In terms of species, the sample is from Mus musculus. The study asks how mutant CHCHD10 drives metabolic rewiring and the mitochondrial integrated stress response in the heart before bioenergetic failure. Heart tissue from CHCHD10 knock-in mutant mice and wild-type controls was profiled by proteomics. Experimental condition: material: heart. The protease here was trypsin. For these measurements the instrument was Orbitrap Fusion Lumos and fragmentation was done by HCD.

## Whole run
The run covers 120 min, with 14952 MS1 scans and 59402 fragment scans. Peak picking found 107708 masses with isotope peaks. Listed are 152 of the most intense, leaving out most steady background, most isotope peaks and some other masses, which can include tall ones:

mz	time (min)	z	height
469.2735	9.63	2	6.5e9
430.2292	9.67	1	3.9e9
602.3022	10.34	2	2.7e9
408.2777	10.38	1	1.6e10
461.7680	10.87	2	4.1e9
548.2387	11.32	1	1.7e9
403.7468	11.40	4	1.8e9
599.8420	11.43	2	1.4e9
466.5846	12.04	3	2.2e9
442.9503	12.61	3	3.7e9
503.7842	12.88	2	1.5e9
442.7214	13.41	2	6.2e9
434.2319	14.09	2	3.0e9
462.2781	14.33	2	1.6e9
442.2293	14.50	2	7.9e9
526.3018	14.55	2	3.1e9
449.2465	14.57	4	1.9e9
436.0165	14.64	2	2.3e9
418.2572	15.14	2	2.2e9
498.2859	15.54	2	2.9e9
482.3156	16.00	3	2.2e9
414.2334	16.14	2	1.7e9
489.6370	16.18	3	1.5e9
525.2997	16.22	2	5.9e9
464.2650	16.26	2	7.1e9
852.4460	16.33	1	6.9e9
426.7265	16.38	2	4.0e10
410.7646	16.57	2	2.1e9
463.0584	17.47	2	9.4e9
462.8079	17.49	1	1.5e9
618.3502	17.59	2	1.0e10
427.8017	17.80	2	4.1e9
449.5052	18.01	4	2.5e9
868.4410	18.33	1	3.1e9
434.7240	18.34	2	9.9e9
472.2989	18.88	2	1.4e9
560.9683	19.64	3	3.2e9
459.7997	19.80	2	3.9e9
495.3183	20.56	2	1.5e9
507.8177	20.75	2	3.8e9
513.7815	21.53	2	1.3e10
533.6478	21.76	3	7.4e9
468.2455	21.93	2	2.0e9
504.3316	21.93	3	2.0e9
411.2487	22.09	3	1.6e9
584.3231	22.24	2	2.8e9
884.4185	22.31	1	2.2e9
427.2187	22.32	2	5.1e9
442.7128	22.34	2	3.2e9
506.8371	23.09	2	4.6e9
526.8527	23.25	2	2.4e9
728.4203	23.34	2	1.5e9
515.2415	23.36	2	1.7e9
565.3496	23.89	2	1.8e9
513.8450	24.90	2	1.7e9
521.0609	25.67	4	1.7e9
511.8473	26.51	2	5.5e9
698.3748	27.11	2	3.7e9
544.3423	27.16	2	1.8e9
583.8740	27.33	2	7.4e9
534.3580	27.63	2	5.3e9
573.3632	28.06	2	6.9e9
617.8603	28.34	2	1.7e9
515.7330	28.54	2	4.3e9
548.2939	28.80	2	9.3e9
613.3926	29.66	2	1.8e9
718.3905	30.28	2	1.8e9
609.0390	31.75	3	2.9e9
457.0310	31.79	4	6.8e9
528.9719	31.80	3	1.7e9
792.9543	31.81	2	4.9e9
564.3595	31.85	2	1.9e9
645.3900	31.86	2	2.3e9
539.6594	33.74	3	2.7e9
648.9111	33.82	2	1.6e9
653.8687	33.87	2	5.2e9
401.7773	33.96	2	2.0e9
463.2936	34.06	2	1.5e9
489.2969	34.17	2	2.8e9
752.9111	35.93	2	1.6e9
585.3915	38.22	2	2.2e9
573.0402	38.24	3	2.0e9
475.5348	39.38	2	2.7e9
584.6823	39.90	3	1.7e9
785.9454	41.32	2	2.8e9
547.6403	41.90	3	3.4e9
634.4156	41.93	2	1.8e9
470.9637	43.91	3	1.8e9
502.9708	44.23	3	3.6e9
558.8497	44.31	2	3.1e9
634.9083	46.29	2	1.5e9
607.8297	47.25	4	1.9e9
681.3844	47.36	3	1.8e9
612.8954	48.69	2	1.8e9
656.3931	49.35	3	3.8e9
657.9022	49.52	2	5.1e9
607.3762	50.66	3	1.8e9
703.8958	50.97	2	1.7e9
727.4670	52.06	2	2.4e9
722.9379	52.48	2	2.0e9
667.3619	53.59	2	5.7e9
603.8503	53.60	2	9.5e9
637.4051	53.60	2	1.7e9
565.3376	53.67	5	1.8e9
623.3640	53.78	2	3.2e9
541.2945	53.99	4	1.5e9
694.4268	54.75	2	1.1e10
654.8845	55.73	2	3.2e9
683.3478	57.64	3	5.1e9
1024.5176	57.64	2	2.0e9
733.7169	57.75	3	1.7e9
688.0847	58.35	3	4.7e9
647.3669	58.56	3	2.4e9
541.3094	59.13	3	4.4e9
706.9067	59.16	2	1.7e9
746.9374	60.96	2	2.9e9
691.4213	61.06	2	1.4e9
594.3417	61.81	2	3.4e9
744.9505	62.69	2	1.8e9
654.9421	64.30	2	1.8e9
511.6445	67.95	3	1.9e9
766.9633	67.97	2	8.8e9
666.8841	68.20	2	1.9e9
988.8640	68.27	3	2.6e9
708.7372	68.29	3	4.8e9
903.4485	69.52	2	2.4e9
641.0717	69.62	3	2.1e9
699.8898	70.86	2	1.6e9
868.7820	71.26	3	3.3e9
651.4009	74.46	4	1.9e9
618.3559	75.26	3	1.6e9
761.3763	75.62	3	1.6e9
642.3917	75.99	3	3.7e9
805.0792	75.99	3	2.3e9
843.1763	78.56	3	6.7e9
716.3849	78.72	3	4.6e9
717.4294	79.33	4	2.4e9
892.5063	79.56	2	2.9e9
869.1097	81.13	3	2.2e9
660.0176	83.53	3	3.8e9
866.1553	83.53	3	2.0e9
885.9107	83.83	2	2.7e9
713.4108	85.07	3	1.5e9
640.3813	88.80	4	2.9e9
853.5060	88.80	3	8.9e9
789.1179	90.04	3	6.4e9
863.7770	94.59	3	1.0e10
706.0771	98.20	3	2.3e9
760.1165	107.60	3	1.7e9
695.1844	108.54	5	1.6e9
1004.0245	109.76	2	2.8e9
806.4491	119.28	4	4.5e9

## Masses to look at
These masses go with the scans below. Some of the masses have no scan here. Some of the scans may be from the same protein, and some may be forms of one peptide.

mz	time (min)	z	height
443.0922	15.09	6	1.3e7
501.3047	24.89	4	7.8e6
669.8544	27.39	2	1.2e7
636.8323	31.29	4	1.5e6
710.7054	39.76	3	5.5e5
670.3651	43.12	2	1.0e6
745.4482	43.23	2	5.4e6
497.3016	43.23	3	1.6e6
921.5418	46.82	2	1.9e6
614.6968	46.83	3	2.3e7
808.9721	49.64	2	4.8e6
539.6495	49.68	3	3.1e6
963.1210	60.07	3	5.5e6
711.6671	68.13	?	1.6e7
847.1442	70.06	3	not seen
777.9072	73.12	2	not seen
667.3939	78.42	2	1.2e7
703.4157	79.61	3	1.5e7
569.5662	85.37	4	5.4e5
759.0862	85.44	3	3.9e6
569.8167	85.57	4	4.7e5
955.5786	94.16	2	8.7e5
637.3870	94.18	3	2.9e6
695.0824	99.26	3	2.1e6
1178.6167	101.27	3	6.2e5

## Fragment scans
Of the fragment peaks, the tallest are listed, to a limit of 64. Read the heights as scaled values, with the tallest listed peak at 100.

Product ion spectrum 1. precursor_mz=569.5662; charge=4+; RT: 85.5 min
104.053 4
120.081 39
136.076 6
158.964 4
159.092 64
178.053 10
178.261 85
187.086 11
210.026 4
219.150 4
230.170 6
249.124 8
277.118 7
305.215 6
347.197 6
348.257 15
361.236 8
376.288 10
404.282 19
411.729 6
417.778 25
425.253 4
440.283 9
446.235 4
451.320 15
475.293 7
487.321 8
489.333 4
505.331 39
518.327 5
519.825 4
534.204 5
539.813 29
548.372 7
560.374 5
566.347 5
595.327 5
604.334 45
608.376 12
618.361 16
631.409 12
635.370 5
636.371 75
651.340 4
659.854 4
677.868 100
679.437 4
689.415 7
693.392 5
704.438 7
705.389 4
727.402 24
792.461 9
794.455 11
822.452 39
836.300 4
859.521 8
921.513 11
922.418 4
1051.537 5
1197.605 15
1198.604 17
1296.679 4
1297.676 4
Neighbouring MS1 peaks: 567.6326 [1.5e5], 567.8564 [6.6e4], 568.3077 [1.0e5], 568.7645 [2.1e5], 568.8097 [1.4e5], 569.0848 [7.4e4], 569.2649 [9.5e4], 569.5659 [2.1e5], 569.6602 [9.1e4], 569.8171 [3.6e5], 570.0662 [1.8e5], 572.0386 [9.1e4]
Leading candidate: [TMTpro]-VTMWVFEEDIGGRK[TMTpro]
ID confidence: 0.99
Peak annotations: 104.053 Imm-M, 120.081 Imm-F, 159.092 Imm-W, 249.124 FE-CO internal, 277.118 FE internal, 305.215 whole tag, 361.236 y4++, 376.288 a1, 404.282 b1, 417.778 y5++, 451.320 y1, 475.293 y6++, 487.321 b2-H2O, 505.331 b2, 539.813 y7++, 595.327 y8-H2O++, 604.334 y8++, 608.376 a3, 618.361 b3-H2O, 636.371 b3, 677.868 y9++, 704.438 y4-NH3, 727.402 y10++, 794.455 a4, 822.452 b4, 921.513 b5

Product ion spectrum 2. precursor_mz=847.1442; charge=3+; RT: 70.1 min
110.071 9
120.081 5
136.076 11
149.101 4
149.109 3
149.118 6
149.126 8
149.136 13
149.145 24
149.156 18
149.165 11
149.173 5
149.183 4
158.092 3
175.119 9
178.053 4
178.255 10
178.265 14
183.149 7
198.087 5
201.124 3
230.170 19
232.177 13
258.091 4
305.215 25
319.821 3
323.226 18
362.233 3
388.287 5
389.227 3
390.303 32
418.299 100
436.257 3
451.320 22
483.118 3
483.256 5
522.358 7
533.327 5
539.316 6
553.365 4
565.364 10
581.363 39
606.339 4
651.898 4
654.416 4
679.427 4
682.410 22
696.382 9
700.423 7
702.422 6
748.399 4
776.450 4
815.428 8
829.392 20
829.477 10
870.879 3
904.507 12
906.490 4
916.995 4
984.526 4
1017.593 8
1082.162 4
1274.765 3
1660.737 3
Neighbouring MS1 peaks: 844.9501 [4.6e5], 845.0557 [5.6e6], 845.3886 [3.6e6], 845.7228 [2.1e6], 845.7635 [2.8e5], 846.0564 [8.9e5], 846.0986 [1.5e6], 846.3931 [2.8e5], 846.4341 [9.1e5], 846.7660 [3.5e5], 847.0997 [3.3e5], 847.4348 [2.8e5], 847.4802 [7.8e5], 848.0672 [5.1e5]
Leading candidate: unidentified

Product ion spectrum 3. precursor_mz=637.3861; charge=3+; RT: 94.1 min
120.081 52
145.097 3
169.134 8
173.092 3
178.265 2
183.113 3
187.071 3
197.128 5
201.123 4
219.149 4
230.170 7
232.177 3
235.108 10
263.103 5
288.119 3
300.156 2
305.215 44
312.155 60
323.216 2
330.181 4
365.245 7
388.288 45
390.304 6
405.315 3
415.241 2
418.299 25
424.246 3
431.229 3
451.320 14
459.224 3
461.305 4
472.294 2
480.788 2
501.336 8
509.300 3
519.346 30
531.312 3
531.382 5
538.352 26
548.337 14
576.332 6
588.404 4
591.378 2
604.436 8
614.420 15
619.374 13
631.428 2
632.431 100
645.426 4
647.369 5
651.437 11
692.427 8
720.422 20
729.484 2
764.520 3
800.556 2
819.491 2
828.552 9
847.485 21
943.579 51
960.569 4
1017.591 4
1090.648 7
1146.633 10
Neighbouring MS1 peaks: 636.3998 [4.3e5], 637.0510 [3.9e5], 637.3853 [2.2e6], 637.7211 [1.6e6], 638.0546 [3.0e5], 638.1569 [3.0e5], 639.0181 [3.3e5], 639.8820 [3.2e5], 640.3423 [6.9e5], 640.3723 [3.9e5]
Leading candidate: [TMTpro]-LLNSDLGELISK[TMTpro]
ID confidence: 0.99
Peak annotations: 305.215 whole tag, 390.304 a1, 418.299 b1, 451.320 y1, 531.382 b2, 538.352 y2, 645.426 b3, 651.437 y3, 764.520 y4, 819.491 a5, 847.485 b5, 960.569 b6, 1017.591 b7, 1146.633 b8

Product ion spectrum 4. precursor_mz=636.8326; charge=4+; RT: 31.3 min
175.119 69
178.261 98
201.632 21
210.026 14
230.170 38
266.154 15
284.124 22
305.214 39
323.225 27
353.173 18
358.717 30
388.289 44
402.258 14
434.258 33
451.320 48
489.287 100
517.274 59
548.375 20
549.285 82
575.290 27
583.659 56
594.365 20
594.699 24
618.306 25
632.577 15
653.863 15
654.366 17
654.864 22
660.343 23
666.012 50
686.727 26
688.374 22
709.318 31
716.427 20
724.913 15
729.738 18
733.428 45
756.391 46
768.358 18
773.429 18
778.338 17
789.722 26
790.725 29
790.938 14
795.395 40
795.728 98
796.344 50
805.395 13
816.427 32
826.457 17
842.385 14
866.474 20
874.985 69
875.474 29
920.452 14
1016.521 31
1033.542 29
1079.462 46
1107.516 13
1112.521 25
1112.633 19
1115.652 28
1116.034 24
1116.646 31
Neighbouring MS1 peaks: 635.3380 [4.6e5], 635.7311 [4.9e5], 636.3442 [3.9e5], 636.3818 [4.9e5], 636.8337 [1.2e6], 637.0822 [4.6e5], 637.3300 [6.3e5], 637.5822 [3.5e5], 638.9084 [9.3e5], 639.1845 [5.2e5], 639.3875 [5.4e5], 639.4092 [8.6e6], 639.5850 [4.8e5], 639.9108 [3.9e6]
Leading candidate: [TMTpro]-EDC[Carbamidomethyl]SPADK[TMTpro]PYIEEARR
ID confidence: 0.99
Peak annotations: 175.119 y1, 201.632 y3++, 266.154 y4++, 284.124 PAD internal, 305.214 whole tag, 402.258 y3, 434.258 b1, 489.287 y9+++, 517.274 y8++, 549.285 b2, 583.659 y12+++, 632.577 parent-NH3++++, 660.343 y5, 666.012 y14+++, 709.318 b3, 716.427 PADK[TMTpro] internal, 724.913 y9-NH3++, 733.428 y9++, 756.391 b8++, 773.429 y6, 778.338 b4-H2O, 790.725 b15+++, 790.938 y10++, 796.344 b4, 826.457 y11++, 866.474 y12-NH3++, 874.985 y12++, 1016.521 y8-NH3, 1033.542 y8, 1079.462 b7

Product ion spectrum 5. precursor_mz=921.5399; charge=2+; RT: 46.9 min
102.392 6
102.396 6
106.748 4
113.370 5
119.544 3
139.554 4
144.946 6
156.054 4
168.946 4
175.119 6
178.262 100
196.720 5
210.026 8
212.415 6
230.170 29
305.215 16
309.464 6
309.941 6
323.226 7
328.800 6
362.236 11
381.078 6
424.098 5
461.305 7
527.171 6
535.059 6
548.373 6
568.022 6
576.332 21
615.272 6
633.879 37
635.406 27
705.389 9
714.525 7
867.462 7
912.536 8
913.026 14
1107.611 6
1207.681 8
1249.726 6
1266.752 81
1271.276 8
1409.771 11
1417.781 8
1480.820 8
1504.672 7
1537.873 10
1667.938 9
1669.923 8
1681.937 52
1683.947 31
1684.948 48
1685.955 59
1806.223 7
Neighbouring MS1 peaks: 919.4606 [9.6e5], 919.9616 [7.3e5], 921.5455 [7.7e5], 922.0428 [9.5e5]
Leading candidate: [TMTpro]-GVDGSFLARPSK[TMTpro]
ID confidence: 0.90
Peak annotations: 305.215 whole tag, 362.236 b1, 461.305 b2, 576.332 b3, 633.879 y9++, 635.406 y3, 867.462 b6, 912.536 parent-H2O++, 913.026 parent-NH3++, 1207.681 b9, 1249.726 y9-NH3, 1266.752 y9

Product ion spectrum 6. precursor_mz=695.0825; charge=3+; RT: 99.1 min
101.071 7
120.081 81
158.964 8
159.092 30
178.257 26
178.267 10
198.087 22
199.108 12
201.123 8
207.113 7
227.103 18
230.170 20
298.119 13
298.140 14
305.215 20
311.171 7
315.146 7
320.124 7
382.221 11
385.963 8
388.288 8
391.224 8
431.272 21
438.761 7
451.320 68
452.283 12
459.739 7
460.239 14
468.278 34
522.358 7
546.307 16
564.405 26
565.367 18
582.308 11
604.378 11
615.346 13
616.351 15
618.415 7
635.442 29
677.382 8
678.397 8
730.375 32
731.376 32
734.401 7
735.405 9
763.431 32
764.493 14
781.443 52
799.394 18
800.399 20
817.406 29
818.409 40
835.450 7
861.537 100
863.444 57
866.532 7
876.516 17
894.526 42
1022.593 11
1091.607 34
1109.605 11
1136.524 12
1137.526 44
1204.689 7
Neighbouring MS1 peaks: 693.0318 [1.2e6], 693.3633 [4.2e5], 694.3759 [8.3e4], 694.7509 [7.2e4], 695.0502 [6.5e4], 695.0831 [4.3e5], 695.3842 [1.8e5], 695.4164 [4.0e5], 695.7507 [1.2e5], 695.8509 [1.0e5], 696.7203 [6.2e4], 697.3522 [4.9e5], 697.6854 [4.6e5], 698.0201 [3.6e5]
Leading candidate: [TMTpro]-FIESIQSIPEALK[TMTpro]
ID confidence: 0.99
Peak annotations: 101.071 Imm-Q, 120.081 Imm-F, 199.108 PE-CO internal, 201.123 SI internal, 227.103 PE internal, 298.140 PEA internal, 305.215 whole tag, 431.272 y5++, 451.320 y1, 452.283 b1, 564.405 y2, 565.367 b2, 618.415 y3-NH3, 635.442 y3, 763.431 b4-H2O, 781.443 b4, 861.537 y5, 866.532 a5, 876.516 b5-H2O, 894.526 b5, 1022.593 b6, 1091.607 b7-H2O, 1204.689 b8-H2O

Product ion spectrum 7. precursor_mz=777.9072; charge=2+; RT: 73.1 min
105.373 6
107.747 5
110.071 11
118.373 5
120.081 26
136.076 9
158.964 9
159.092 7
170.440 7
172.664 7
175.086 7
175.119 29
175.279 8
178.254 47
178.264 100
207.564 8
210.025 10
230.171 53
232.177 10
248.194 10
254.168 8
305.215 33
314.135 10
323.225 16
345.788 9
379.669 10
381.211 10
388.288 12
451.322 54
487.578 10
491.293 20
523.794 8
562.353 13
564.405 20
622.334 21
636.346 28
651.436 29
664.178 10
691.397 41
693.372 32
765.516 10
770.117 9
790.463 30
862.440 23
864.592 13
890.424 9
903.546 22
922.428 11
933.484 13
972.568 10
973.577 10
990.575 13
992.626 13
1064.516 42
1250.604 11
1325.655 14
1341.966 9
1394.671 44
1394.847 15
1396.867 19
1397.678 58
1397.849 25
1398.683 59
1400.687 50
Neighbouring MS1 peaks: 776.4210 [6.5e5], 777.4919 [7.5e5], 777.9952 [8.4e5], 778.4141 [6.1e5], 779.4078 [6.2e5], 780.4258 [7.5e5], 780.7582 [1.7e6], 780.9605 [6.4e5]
Leading candidate: [TMTpro]-WMAPESINFR
ID confidence: 0.99
Peak annotations: 120.081 Imm-F, 159.092 Imm-W, 175.119 y1, 305.215 whole tag, 491.293 b1, 622.334 b2, 636.346 y5, 693.372 b3, 862.440 y7, 933.484 y8, 1064.516 y9

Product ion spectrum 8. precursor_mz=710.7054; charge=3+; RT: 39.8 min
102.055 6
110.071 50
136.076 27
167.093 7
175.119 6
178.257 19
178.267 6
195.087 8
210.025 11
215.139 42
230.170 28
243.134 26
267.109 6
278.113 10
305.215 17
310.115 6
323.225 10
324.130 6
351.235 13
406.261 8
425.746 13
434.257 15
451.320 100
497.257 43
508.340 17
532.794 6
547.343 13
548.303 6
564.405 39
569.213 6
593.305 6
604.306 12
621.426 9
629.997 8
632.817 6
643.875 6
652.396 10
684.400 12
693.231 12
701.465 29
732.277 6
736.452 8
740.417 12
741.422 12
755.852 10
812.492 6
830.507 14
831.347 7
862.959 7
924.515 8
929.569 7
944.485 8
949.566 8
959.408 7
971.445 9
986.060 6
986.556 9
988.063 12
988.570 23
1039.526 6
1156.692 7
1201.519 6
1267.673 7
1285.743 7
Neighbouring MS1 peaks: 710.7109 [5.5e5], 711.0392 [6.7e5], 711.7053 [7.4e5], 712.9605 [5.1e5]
Leading candidate: LEYGGMGHEVQVEHIK[TMTpro]
ID confidence: 0.99
Peak annotations: 102.055 Imm-E, 110.071 Imm-H, 136.076 Imm-Y, 167.093 GH-CO internal, 195.087 GH internal, 215.139 a2, 243.134 b2, 267.109 HE internal, 278.113 YGG internal, 305.215 whole tag, 324.130 GHE internal, 351.235 y3++, 451.320 y1, 564.405 y2, 629.997 y14+++, 701.465 y3, 740.417 y10++, 812.492 y4-H2O, 830.507 y4, 862.959 y13++, 929.569 y5, 944.485 y14++, 1156.692 y7, 1285.743 y8

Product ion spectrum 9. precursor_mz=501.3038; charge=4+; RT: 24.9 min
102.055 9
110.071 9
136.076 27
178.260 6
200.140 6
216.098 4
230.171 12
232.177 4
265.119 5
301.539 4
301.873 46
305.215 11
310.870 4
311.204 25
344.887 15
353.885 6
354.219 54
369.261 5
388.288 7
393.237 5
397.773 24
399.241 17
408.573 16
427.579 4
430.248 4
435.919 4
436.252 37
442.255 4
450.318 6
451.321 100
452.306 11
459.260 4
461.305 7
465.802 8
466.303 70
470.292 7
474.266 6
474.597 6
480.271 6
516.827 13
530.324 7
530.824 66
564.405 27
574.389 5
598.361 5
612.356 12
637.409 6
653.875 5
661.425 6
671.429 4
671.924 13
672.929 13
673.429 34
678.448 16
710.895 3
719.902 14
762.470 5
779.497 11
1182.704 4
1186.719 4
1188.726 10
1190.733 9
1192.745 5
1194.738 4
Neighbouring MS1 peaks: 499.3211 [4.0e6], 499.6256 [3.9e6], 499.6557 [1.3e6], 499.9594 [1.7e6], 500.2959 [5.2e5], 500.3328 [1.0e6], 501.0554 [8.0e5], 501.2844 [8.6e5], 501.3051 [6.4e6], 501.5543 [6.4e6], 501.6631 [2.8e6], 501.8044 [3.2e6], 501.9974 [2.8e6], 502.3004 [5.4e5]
Leading candidate: [TMTpro]-K[TMTpro]GHEYTNIK[TMTpro]
ID confidence: 0.99
Peak annotations: 102.055 Imm-E, 110.071 Imm-H, 136.076 Imm-Y, 216.098 TN internal, 265.119 YT internal, 305.215 whole tag, 311.204 b3+++, 354.219 b4+++, 369.261 b1++, 397.773 b2++, 408.573 b5+++, 442.255 b6+++, 451.321 y1, 466.303 b3++, 480.271 b7+++, 530.824 b4++, 564.405 y2, 612.356 b5++, 653.875 b6-H2O++, 661.425 y3-NH3, 678.448 y3, 710.895 b7-H2O++, 719.902 b7++, 762.470 y4-NH3, 779.497 y4

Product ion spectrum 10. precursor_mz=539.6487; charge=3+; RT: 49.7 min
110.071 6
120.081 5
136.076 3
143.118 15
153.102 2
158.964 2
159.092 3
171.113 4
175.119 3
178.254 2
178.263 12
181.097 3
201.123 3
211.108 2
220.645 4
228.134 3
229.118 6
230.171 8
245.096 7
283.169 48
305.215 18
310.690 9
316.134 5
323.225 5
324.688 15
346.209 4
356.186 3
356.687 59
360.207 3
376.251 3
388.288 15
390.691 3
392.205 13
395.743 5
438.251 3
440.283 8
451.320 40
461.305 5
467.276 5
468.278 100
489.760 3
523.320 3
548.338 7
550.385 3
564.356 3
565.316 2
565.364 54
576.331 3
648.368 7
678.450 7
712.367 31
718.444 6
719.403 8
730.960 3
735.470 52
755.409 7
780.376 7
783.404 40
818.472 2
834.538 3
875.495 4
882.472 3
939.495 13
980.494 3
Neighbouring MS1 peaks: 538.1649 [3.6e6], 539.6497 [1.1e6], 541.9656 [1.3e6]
Leading candidate: [TMTpro]-YPM[Oxidation]AVGLNK[TMTpro]
ID confidence: 0.99
Peak annotations: 136.076 Imm-Y, 143.118 AV-CO internal, 171.113 AV internal, 228.134 LN internal, 245.096 PM[Oxidation] internal, 305.215 whole tag, 316.134 PM[Oxidation]A internal, 440.283 a1, 451.320 y1, 468.278 b1, 548.338 y2-NH3, 565.364 y2, 648.368 b3-CH4SO, 678.450 y3, 712.367 b3, 718.444 y4-NH3, 719.403 b4-CH4SO, 735.470 y4, 755.409 a4, 783.404 b4, 818.472 b5-CH4SO, 834.538 y5, 875.495 b6-CH4SO, 882.472 b5, 939.495 b6

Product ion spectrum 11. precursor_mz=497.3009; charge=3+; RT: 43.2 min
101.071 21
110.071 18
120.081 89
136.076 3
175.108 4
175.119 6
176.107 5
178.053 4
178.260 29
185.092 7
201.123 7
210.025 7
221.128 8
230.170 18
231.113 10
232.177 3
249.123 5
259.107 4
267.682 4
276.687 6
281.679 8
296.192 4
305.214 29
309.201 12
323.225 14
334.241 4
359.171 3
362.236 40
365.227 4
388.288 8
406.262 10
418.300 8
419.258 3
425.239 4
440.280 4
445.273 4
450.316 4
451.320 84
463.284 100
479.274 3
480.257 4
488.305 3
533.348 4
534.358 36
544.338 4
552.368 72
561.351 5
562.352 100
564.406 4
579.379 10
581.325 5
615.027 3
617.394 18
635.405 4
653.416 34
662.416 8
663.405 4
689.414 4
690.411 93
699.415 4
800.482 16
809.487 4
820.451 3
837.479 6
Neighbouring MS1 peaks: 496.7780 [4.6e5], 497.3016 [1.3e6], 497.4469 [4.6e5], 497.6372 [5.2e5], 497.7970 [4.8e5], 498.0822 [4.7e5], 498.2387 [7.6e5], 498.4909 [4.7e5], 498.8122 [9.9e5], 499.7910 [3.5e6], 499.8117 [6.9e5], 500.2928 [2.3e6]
Leading candidate: [TMTpro]-TGVQFTTK[TMTpro]
ID confidence: 0.99
Peak annotations: 101.071 Imm-Q, 120.081 Imm-F, 221.128 FT-CO internal, 231.113 FT-H2O internal, 249.123 FT internal, 267.682 y2-H2O++, 276.687 y2++, 305.214 whole tag, 406.262 b1, 445.273 b2-H2O, 451.320 y1, 463.284 b2, 534.358 a3, 544.338 b3-H2O, 552.368 y2, 562.352 b3, 635.405 y3-H2O, 653.416 y3, 662.416 a4, 690.411 b4, 800.482 y4, 809.487 a5, 820.451 b5-NH3, 837.479 b5

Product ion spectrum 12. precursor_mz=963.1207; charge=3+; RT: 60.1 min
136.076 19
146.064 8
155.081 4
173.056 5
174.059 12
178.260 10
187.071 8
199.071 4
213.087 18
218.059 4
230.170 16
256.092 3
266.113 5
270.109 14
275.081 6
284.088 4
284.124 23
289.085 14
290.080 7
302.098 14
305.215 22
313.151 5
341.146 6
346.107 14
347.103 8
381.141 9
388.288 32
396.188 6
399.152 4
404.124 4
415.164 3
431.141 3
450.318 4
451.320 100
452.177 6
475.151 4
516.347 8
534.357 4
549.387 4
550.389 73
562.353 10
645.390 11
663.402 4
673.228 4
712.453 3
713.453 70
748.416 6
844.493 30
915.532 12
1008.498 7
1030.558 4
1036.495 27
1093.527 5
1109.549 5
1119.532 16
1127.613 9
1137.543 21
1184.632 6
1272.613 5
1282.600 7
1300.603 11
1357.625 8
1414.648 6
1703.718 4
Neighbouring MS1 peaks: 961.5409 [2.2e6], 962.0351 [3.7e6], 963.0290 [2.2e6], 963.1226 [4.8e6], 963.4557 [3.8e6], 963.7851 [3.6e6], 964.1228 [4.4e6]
Leading candidate: [Acetyl]-MDGEEK[TMTpro]TYGGC[Carbamidomethyl]EGPDAMYVK[TMTpro]
ID confidence: 0.99
Peak annotations: 136.076 Imm-Y, 146.064 a1, 155.081 GP internal, 173.056 DG internal, 174.059 b1, 187.071 GE internal, 213.087 PD internal, 218.059 GC[Carbamidomethyl] internal, 266.113 EGP-H2O internal, 270.109 GPD internal, 275.081 GGC[Carbamidomethyl] internal, 284.088 DGE-H2O internal, 284.124 EGP internal, 289.085 b2, 290.080 C[Carbamidomethyl]E internal, 302.098 DGE internal, 305.215 whole tag, 341.146 GPDA internal, 346.107 b3, 347.103 GC[Carbamidomethyl]E internal, 399.152 EGPD internal, 404.124 GGC[Carbamidomethyl]E internal, 415.164 PDAM internal, 431.141 DGEE internal, 451.320 y1, 475.151 b4, 516.347 K[TMTpro]T-H2O internal, 534.357 K[TMTpro]T internal, 550.389 y2, 562.353 EK[TMTpro] internal, 645.390 EK[TMTpro]T-H2O internal, 663.402 EK[TMTpro]T internal, 713.453 y3, 748.416 GEEK[TMTpro] internal, 844.493 y4, 915.532 y5, 1008.498 a6, 1030.558 y6, 1036.495 b6, 1109.549 a7, 1119.532 b7-H2O, 1127.613 y7, 1137.543 b7, 1184.632 y8, 1272.613 a8, 1282.600 b8-H2O, 1300.603 b8, 1357.625 b9, 1414.648 b10, 1703.718 b12

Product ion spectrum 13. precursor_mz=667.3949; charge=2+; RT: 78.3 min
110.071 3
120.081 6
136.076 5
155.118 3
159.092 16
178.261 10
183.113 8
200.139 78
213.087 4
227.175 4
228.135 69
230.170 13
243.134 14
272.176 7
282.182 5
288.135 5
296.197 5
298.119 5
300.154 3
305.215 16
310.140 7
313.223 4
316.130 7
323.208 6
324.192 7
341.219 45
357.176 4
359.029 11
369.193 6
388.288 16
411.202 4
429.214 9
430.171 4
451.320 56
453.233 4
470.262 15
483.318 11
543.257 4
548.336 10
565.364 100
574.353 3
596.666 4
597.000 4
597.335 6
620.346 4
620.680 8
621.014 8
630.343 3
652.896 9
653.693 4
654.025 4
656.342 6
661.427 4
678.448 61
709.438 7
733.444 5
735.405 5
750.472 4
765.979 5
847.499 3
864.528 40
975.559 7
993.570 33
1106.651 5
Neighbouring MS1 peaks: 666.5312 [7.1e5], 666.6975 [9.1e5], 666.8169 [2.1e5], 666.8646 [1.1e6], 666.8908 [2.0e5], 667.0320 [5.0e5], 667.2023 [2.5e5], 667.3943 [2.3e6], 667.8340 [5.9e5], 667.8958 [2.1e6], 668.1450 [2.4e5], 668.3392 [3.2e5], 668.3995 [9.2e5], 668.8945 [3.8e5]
Leading candidate: NLIEWLNK[TMTpro]
ID confidence: 0.99
Peak annotations: 159.092 Imm-W, 200.139 a2, 227.175 LI internal, 228.135 b2, 243.134 IE internal, 288.135 EW-CO internal, 298.119 EW-H2O internal, 305.215 whole tag, 313.223 a3, 316.130 EW internal, 323.208 b3-H2O, 324.192 b3-NH3, 341.219 b3, 411.202 IEW-H2O internal, 429.214 IEW internal, 451.320 y1, 453.233 b4-NH3, 470.262 b4, 543.257 EWLN internal, 548.336 y2-NH3, 565.364 y2, 656.342 b5, 661.427 y3-NH3, 678.448 y3, 847.499 y4-NH3, 864.528 y4, 975.559 y5-H2O, 993.570 y5, 1106.651 y6

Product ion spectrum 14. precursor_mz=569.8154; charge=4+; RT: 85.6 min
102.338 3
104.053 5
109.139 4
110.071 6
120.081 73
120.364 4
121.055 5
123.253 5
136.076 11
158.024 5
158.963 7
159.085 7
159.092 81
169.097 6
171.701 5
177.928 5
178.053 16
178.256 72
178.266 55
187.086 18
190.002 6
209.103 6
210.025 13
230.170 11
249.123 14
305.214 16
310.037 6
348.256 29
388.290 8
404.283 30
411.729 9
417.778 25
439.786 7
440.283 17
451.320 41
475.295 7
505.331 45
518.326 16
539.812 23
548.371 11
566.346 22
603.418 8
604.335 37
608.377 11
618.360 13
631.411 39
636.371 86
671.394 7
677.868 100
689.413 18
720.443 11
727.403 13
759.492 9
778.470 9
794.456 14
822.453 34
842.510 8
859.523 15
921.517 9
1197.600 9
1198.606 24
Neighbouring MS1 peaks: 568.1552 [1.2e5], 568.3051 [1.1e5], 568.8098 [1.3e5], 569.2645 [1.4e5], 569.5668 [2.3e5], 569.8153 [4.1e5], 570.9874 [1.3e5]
Leading candidate: [TMTpro]-VTMWVFEEDIGGRK[TMTpro] with an M+1 precursor
ID confidence: 0.99
Peak annotations: 104.053 Imm-M, 120.081 Imm-F, 159.092 Imm-W, 305.214 whole tag, 404.283 b1, 417.778 y5++, 451.320 y1, 475.295 y6++, 505.331 b2, 539.812 y7++, 604.335 y8++, 608.377 a3, 618.360 b3-H2O, 636.371 b3, 677.868 y9++, 727.403 y10++, 794.456 a4, 822.453 b4, 921.517 b5

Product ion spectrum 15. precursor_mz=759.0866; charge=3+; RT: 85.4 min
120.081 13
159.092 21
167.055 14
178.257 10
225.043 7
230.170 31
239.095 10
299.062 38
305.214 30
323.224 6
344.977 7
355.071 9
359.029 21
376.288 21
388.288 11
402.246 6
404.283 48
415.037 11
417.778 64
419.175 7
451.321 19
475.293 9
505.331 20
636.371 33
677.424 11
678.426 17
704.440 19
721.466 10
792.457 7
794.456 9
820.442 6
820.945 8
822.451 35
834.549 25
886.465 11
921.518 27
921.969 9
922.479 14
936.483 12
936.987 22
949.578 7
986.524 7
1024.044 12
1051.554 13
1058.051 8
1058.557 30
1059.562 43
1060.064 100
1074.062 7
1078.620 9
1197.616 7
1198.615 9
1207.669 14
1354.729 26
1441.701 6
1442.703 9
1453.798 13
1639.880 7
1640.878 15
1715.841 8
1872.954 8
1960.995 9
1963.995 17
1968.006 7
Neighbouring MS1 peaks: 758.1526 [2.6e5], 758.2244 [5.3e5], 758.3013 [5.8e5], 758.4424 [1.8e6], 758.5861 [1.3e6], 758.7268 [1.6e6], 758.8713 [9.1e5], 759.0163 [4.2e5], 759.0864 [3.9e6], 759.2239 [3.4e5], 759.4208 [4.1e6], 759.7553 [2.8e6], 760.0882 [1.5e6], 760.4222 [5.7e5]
The same neutral mass as scan 1, at another charge and at about the same time. Recurring here: that scan's b1, b2, b3, b4, b5, y1, y5++ and y6++.
Leading candidate: [TMTpro]-VTMWVFEEDIGGRK[TMTpro]
ID confidence: 0.99
Peak annotations: 120.081 Imm-F, 159.092 Imm-W, 305.214 whole tag, 376.288 a1, 404.283 b1, 417.778 y5++, 419.175 TMW internal, 451.321 y1, 475.293 y6++, 505.331 b2, 636.371 b3, 704.440 y4-NH3, 721.466 y4, 794.456 a4, 820.442 y11++, 820.945 y11++ M+1, 822.451 b4, 834.549 y5, 921.518 b5, 936.483 y13++, 936.987 y13++ M+1, 949.578 y6, 1078.620 y7, 1207.669 y8, 1354.729 y9, 1441.701 b9, 1442.703 b9 M+1, 1453.798 y10, 1639.880 y11

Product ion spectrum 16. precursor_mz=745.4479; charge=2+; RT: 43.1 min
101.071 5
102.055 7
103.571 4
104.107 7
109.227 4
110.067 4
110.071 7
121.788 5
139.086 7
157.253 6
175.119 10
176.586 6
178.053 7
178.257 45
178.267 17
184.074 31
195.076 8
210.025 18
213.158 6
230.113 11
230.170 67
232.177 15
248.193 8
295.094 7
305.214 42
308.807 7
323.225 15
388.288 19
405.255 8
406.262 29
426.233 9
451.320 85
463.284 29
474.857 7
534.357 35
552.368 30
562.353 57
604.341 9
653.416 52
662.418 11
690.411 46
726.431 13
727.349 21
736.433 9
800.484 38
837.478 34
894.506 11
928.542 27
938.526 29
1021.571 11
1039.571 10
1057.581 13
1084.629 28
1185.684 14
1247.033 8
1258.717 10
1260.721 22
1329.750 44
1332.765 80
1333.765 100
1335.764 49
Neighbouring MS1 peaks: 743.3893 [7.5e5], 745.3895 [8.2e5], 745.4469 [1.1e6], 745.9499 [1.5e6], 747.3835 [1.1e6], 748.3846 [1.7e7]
Same neutral mass as scan 11, at another charge and at about the same time. The peaks in common include scan 11's b2, b3, b4, b5, y1, y2, y3 and y4.
Leading candidate: [TMTpro]-TGVQFTTK[TMTpro]
ID confidence: 0.99
Peak annotations: 101.071 Imm-Q, 305.214 whole tag, 406.262 b1, 451.320 y1, 463.284 b2, 534.357 a3, 552.368 y2, 562.353 b3, 653.416 y3, 662.418 a4, 690.411 b4, 800.484 y4, 837.478 b5, 928.542 y5, 938.526 b6, 1021.571 b7-H2O, 1039.571 b7, 1084.629 y7

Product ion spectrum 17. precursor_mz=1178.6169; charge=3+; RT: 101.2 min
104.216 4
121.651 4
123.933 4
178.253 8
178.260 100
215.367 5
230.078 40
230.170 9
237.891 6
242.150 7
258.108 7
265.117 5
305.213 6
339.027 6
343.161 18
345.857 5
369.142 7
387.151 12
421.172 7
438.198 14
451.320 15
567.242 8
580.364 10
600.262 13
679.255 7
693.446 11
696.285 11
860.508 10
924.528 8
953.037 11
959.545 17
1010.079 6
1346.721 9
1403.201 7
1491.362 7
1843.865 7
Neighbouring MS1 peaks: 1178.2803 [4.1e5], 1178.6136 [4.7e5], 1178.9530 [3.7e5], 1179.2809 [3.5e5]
Leading candidate: no reliable match

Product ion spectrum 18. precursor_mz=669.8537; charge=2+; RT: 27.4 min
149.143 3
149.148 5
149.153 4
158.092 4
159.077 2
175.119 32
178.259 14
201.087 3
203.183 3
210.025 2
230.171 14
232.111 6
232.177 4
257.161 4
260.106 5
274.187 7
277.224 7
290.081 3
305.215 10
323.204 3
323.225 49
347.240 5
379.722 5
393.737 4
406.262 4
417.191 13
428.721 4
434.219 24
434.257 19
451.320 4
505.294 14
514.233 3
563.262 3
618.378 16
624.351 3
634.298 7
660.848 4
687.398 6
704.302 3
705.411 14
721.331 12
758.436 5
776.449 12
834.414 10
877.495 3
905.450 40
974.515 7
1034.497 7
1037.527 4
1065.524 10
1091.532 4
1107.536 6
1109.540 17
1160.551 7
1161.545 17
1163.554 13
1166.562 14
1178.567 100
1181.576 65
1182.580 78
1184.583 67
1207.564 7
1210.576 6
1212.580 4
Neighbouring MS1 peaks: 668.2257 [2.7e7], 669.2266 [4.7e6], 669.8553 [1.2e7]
Leading candidate: [TMTpro]-EALSAEC[Carbamidomethyl]VR
ID confidence: 0.99
Peak annotations: 158.092 y1-NH3, 175.119 y1, 257.161 y2-NH3, 274.187 y2, 305.215 whole tag, 406.262 a1, 417.191 y3-NH3, 434.219 y3, 434.257 b1, 505.294 b2, 563.262 y4, 618.378 b3, 634.298 y5, 660.848 parent-H2O++, 687.398 b4-H2O, 704.302 y6-NH3, 705.411 b4, 721.331 y6, 758.436 b5-H2O, 776.449 b5, 834.414 y7, 905.450 y8, 1037.527 a7, 1065.524 b7

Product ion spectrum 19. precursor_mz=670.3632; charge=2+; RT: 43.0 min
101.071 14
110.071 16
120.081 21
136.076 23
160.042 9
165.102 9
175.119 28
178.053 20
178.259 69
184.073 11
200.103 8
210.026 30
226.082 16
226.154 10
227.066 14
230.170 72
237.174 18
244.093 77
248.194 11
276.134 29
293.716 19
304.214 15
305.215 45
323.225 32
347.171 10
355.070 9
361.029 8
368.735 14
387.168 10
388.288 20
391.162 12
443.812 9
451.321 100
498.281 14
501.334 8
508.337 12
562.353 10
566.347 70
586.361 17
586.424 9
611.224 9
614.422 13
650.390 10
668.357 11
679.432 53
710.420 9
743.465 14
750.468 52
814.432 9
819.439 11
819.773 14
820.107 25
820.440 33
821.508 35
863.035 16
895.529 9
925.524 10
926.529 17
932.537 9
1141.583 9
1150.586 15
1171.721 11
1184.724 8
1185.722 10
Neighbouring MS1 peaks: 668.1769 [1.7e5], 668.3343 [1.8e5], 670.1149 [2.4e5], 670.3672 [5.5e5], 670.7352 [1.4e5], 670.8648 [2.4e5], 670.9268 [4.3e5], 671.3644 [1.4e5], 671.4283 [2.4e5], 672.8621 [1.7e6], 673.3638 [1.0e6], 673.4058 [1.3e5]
Leading candidate: DQFQAALDK[TMTpro]
ID confidence: 0.99
Peak annotations: 101.071 Imm-Q, 120.081 Imm-F, 226.082 b2-H2O, 227.066 b2-NH3, 244.093 b2, 305.215 whole tag, 347.171 FQA internal, 391.162 b3, 451.321 y1, 566.347 y2, 679.432 y3, 750.468 y4, 821.508 y5, 932.537 y6-NH3

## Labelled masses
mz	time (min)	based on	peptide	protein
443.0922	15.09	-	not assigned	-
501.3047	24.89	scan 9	[TMTpro]-K[TMTpro]GHEYTNIK[TMTpro]	Ptpn11
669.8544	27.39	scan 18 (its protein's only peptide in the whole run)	[TMTpro]-EALSAEC[Carbamidomethyl]VR	Yars2 (rests on one peptide)
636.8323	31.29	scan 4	[TMTpro]-EDC[Carbamidomethyl]SPADK[TMTpro]PYIEEARR	Cmbl
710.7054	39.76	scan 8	LEYGGMGHEVQVEHIK[TMTpro]	Cmbl
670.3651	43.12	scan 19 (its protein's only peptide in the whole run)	DQFQAALDK[TMTpro]	C4b (or a close relative) (rests on one peptide)
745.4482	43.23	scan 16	[TMTpro]-TGVQFTTK[TMTpro]	Stat3
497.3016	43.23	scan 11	[TMTpro]-TGVQFTTK[TMTpro]	Stat3
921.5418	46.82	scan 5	[TMTpro]-GVDGSFLARPSK[TMTpro]	Ptpn11
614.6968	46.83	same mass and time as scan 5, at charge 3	[TMTpro]-GVDGSFLARPSK[TMTpro]	Ptpn11
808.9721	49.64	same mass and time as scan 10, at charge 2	[TMTpro]-YPM[Oxidation]AVGLNK[TMTpro]	Rpl36
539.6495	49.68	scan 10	[TMTpro]-YPM[Oxidation]AVGLNK[TMTpro]	Rpl36
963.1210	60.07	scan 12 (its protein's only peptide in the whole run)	[Acetyl]-MDGEEK[TMTpro]TYGGC[Carbamidomethyl]EGPDAMYVK[TMTpro]	Eloc (rests on one peptide)
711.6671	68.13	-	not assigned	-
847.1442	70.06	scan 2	not assigned	-
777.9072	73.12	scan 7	[TMTpro]-WMAPESINFR	Ptk2
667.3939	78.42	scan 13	NLIEWLNK[TMTpro]	Cmbl
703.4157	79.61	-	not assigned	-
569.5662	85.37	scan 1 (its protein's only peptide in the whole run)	[TMTpro]-VTMWVFEEDIGGRK[TMTpro]	Gpd1 (rests on one peptide)
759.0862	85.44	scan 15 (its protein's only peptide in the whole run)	[TMTpro]-VTMWVFEEDIGGRK[TMTpro]	Gpd1 (rests on one peptide)
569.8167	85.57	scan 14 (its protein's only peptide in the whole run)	[TMTpro]-VTMWVFEEDIGGRK[TMTpro] with an M+1 precursor	Gpd1 (rests on one peptide)
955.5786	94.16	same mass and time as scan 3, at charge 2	[TMTpro]-LLNSDLGELISK[TMTpro]	Ptk2
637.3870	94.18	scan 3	[TMTpro]-LLNSDLGELISK[TMTpro]	Ptk2
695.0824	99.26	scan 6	[TMTpro]-FIESIQSIPEALK[TMTpro]	Rmnd1
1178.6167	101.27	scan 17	not assigned	-

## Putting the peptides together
- Scans 3 and 7: 2 peptides of Focal adhesion kinase 1 (Ptk2, P34152). These scans cover residues 588-597 and 989-1000 of its 1052 residues.
- Scans 4, 8 and 13: 3 peptides of Carboxymethylenebutenolidase homolog (Cmbl, Q8R1G2). These scans cover residues 16-31 and 220-243 of its 245 residues.
- Scans 5 and 9: 2 peptides of Tyrosine-protein phosphatase non-receptor type 11 (Ptpn11, P35235). These scans cover residues 24-35 and 538-546 of its 593 residues.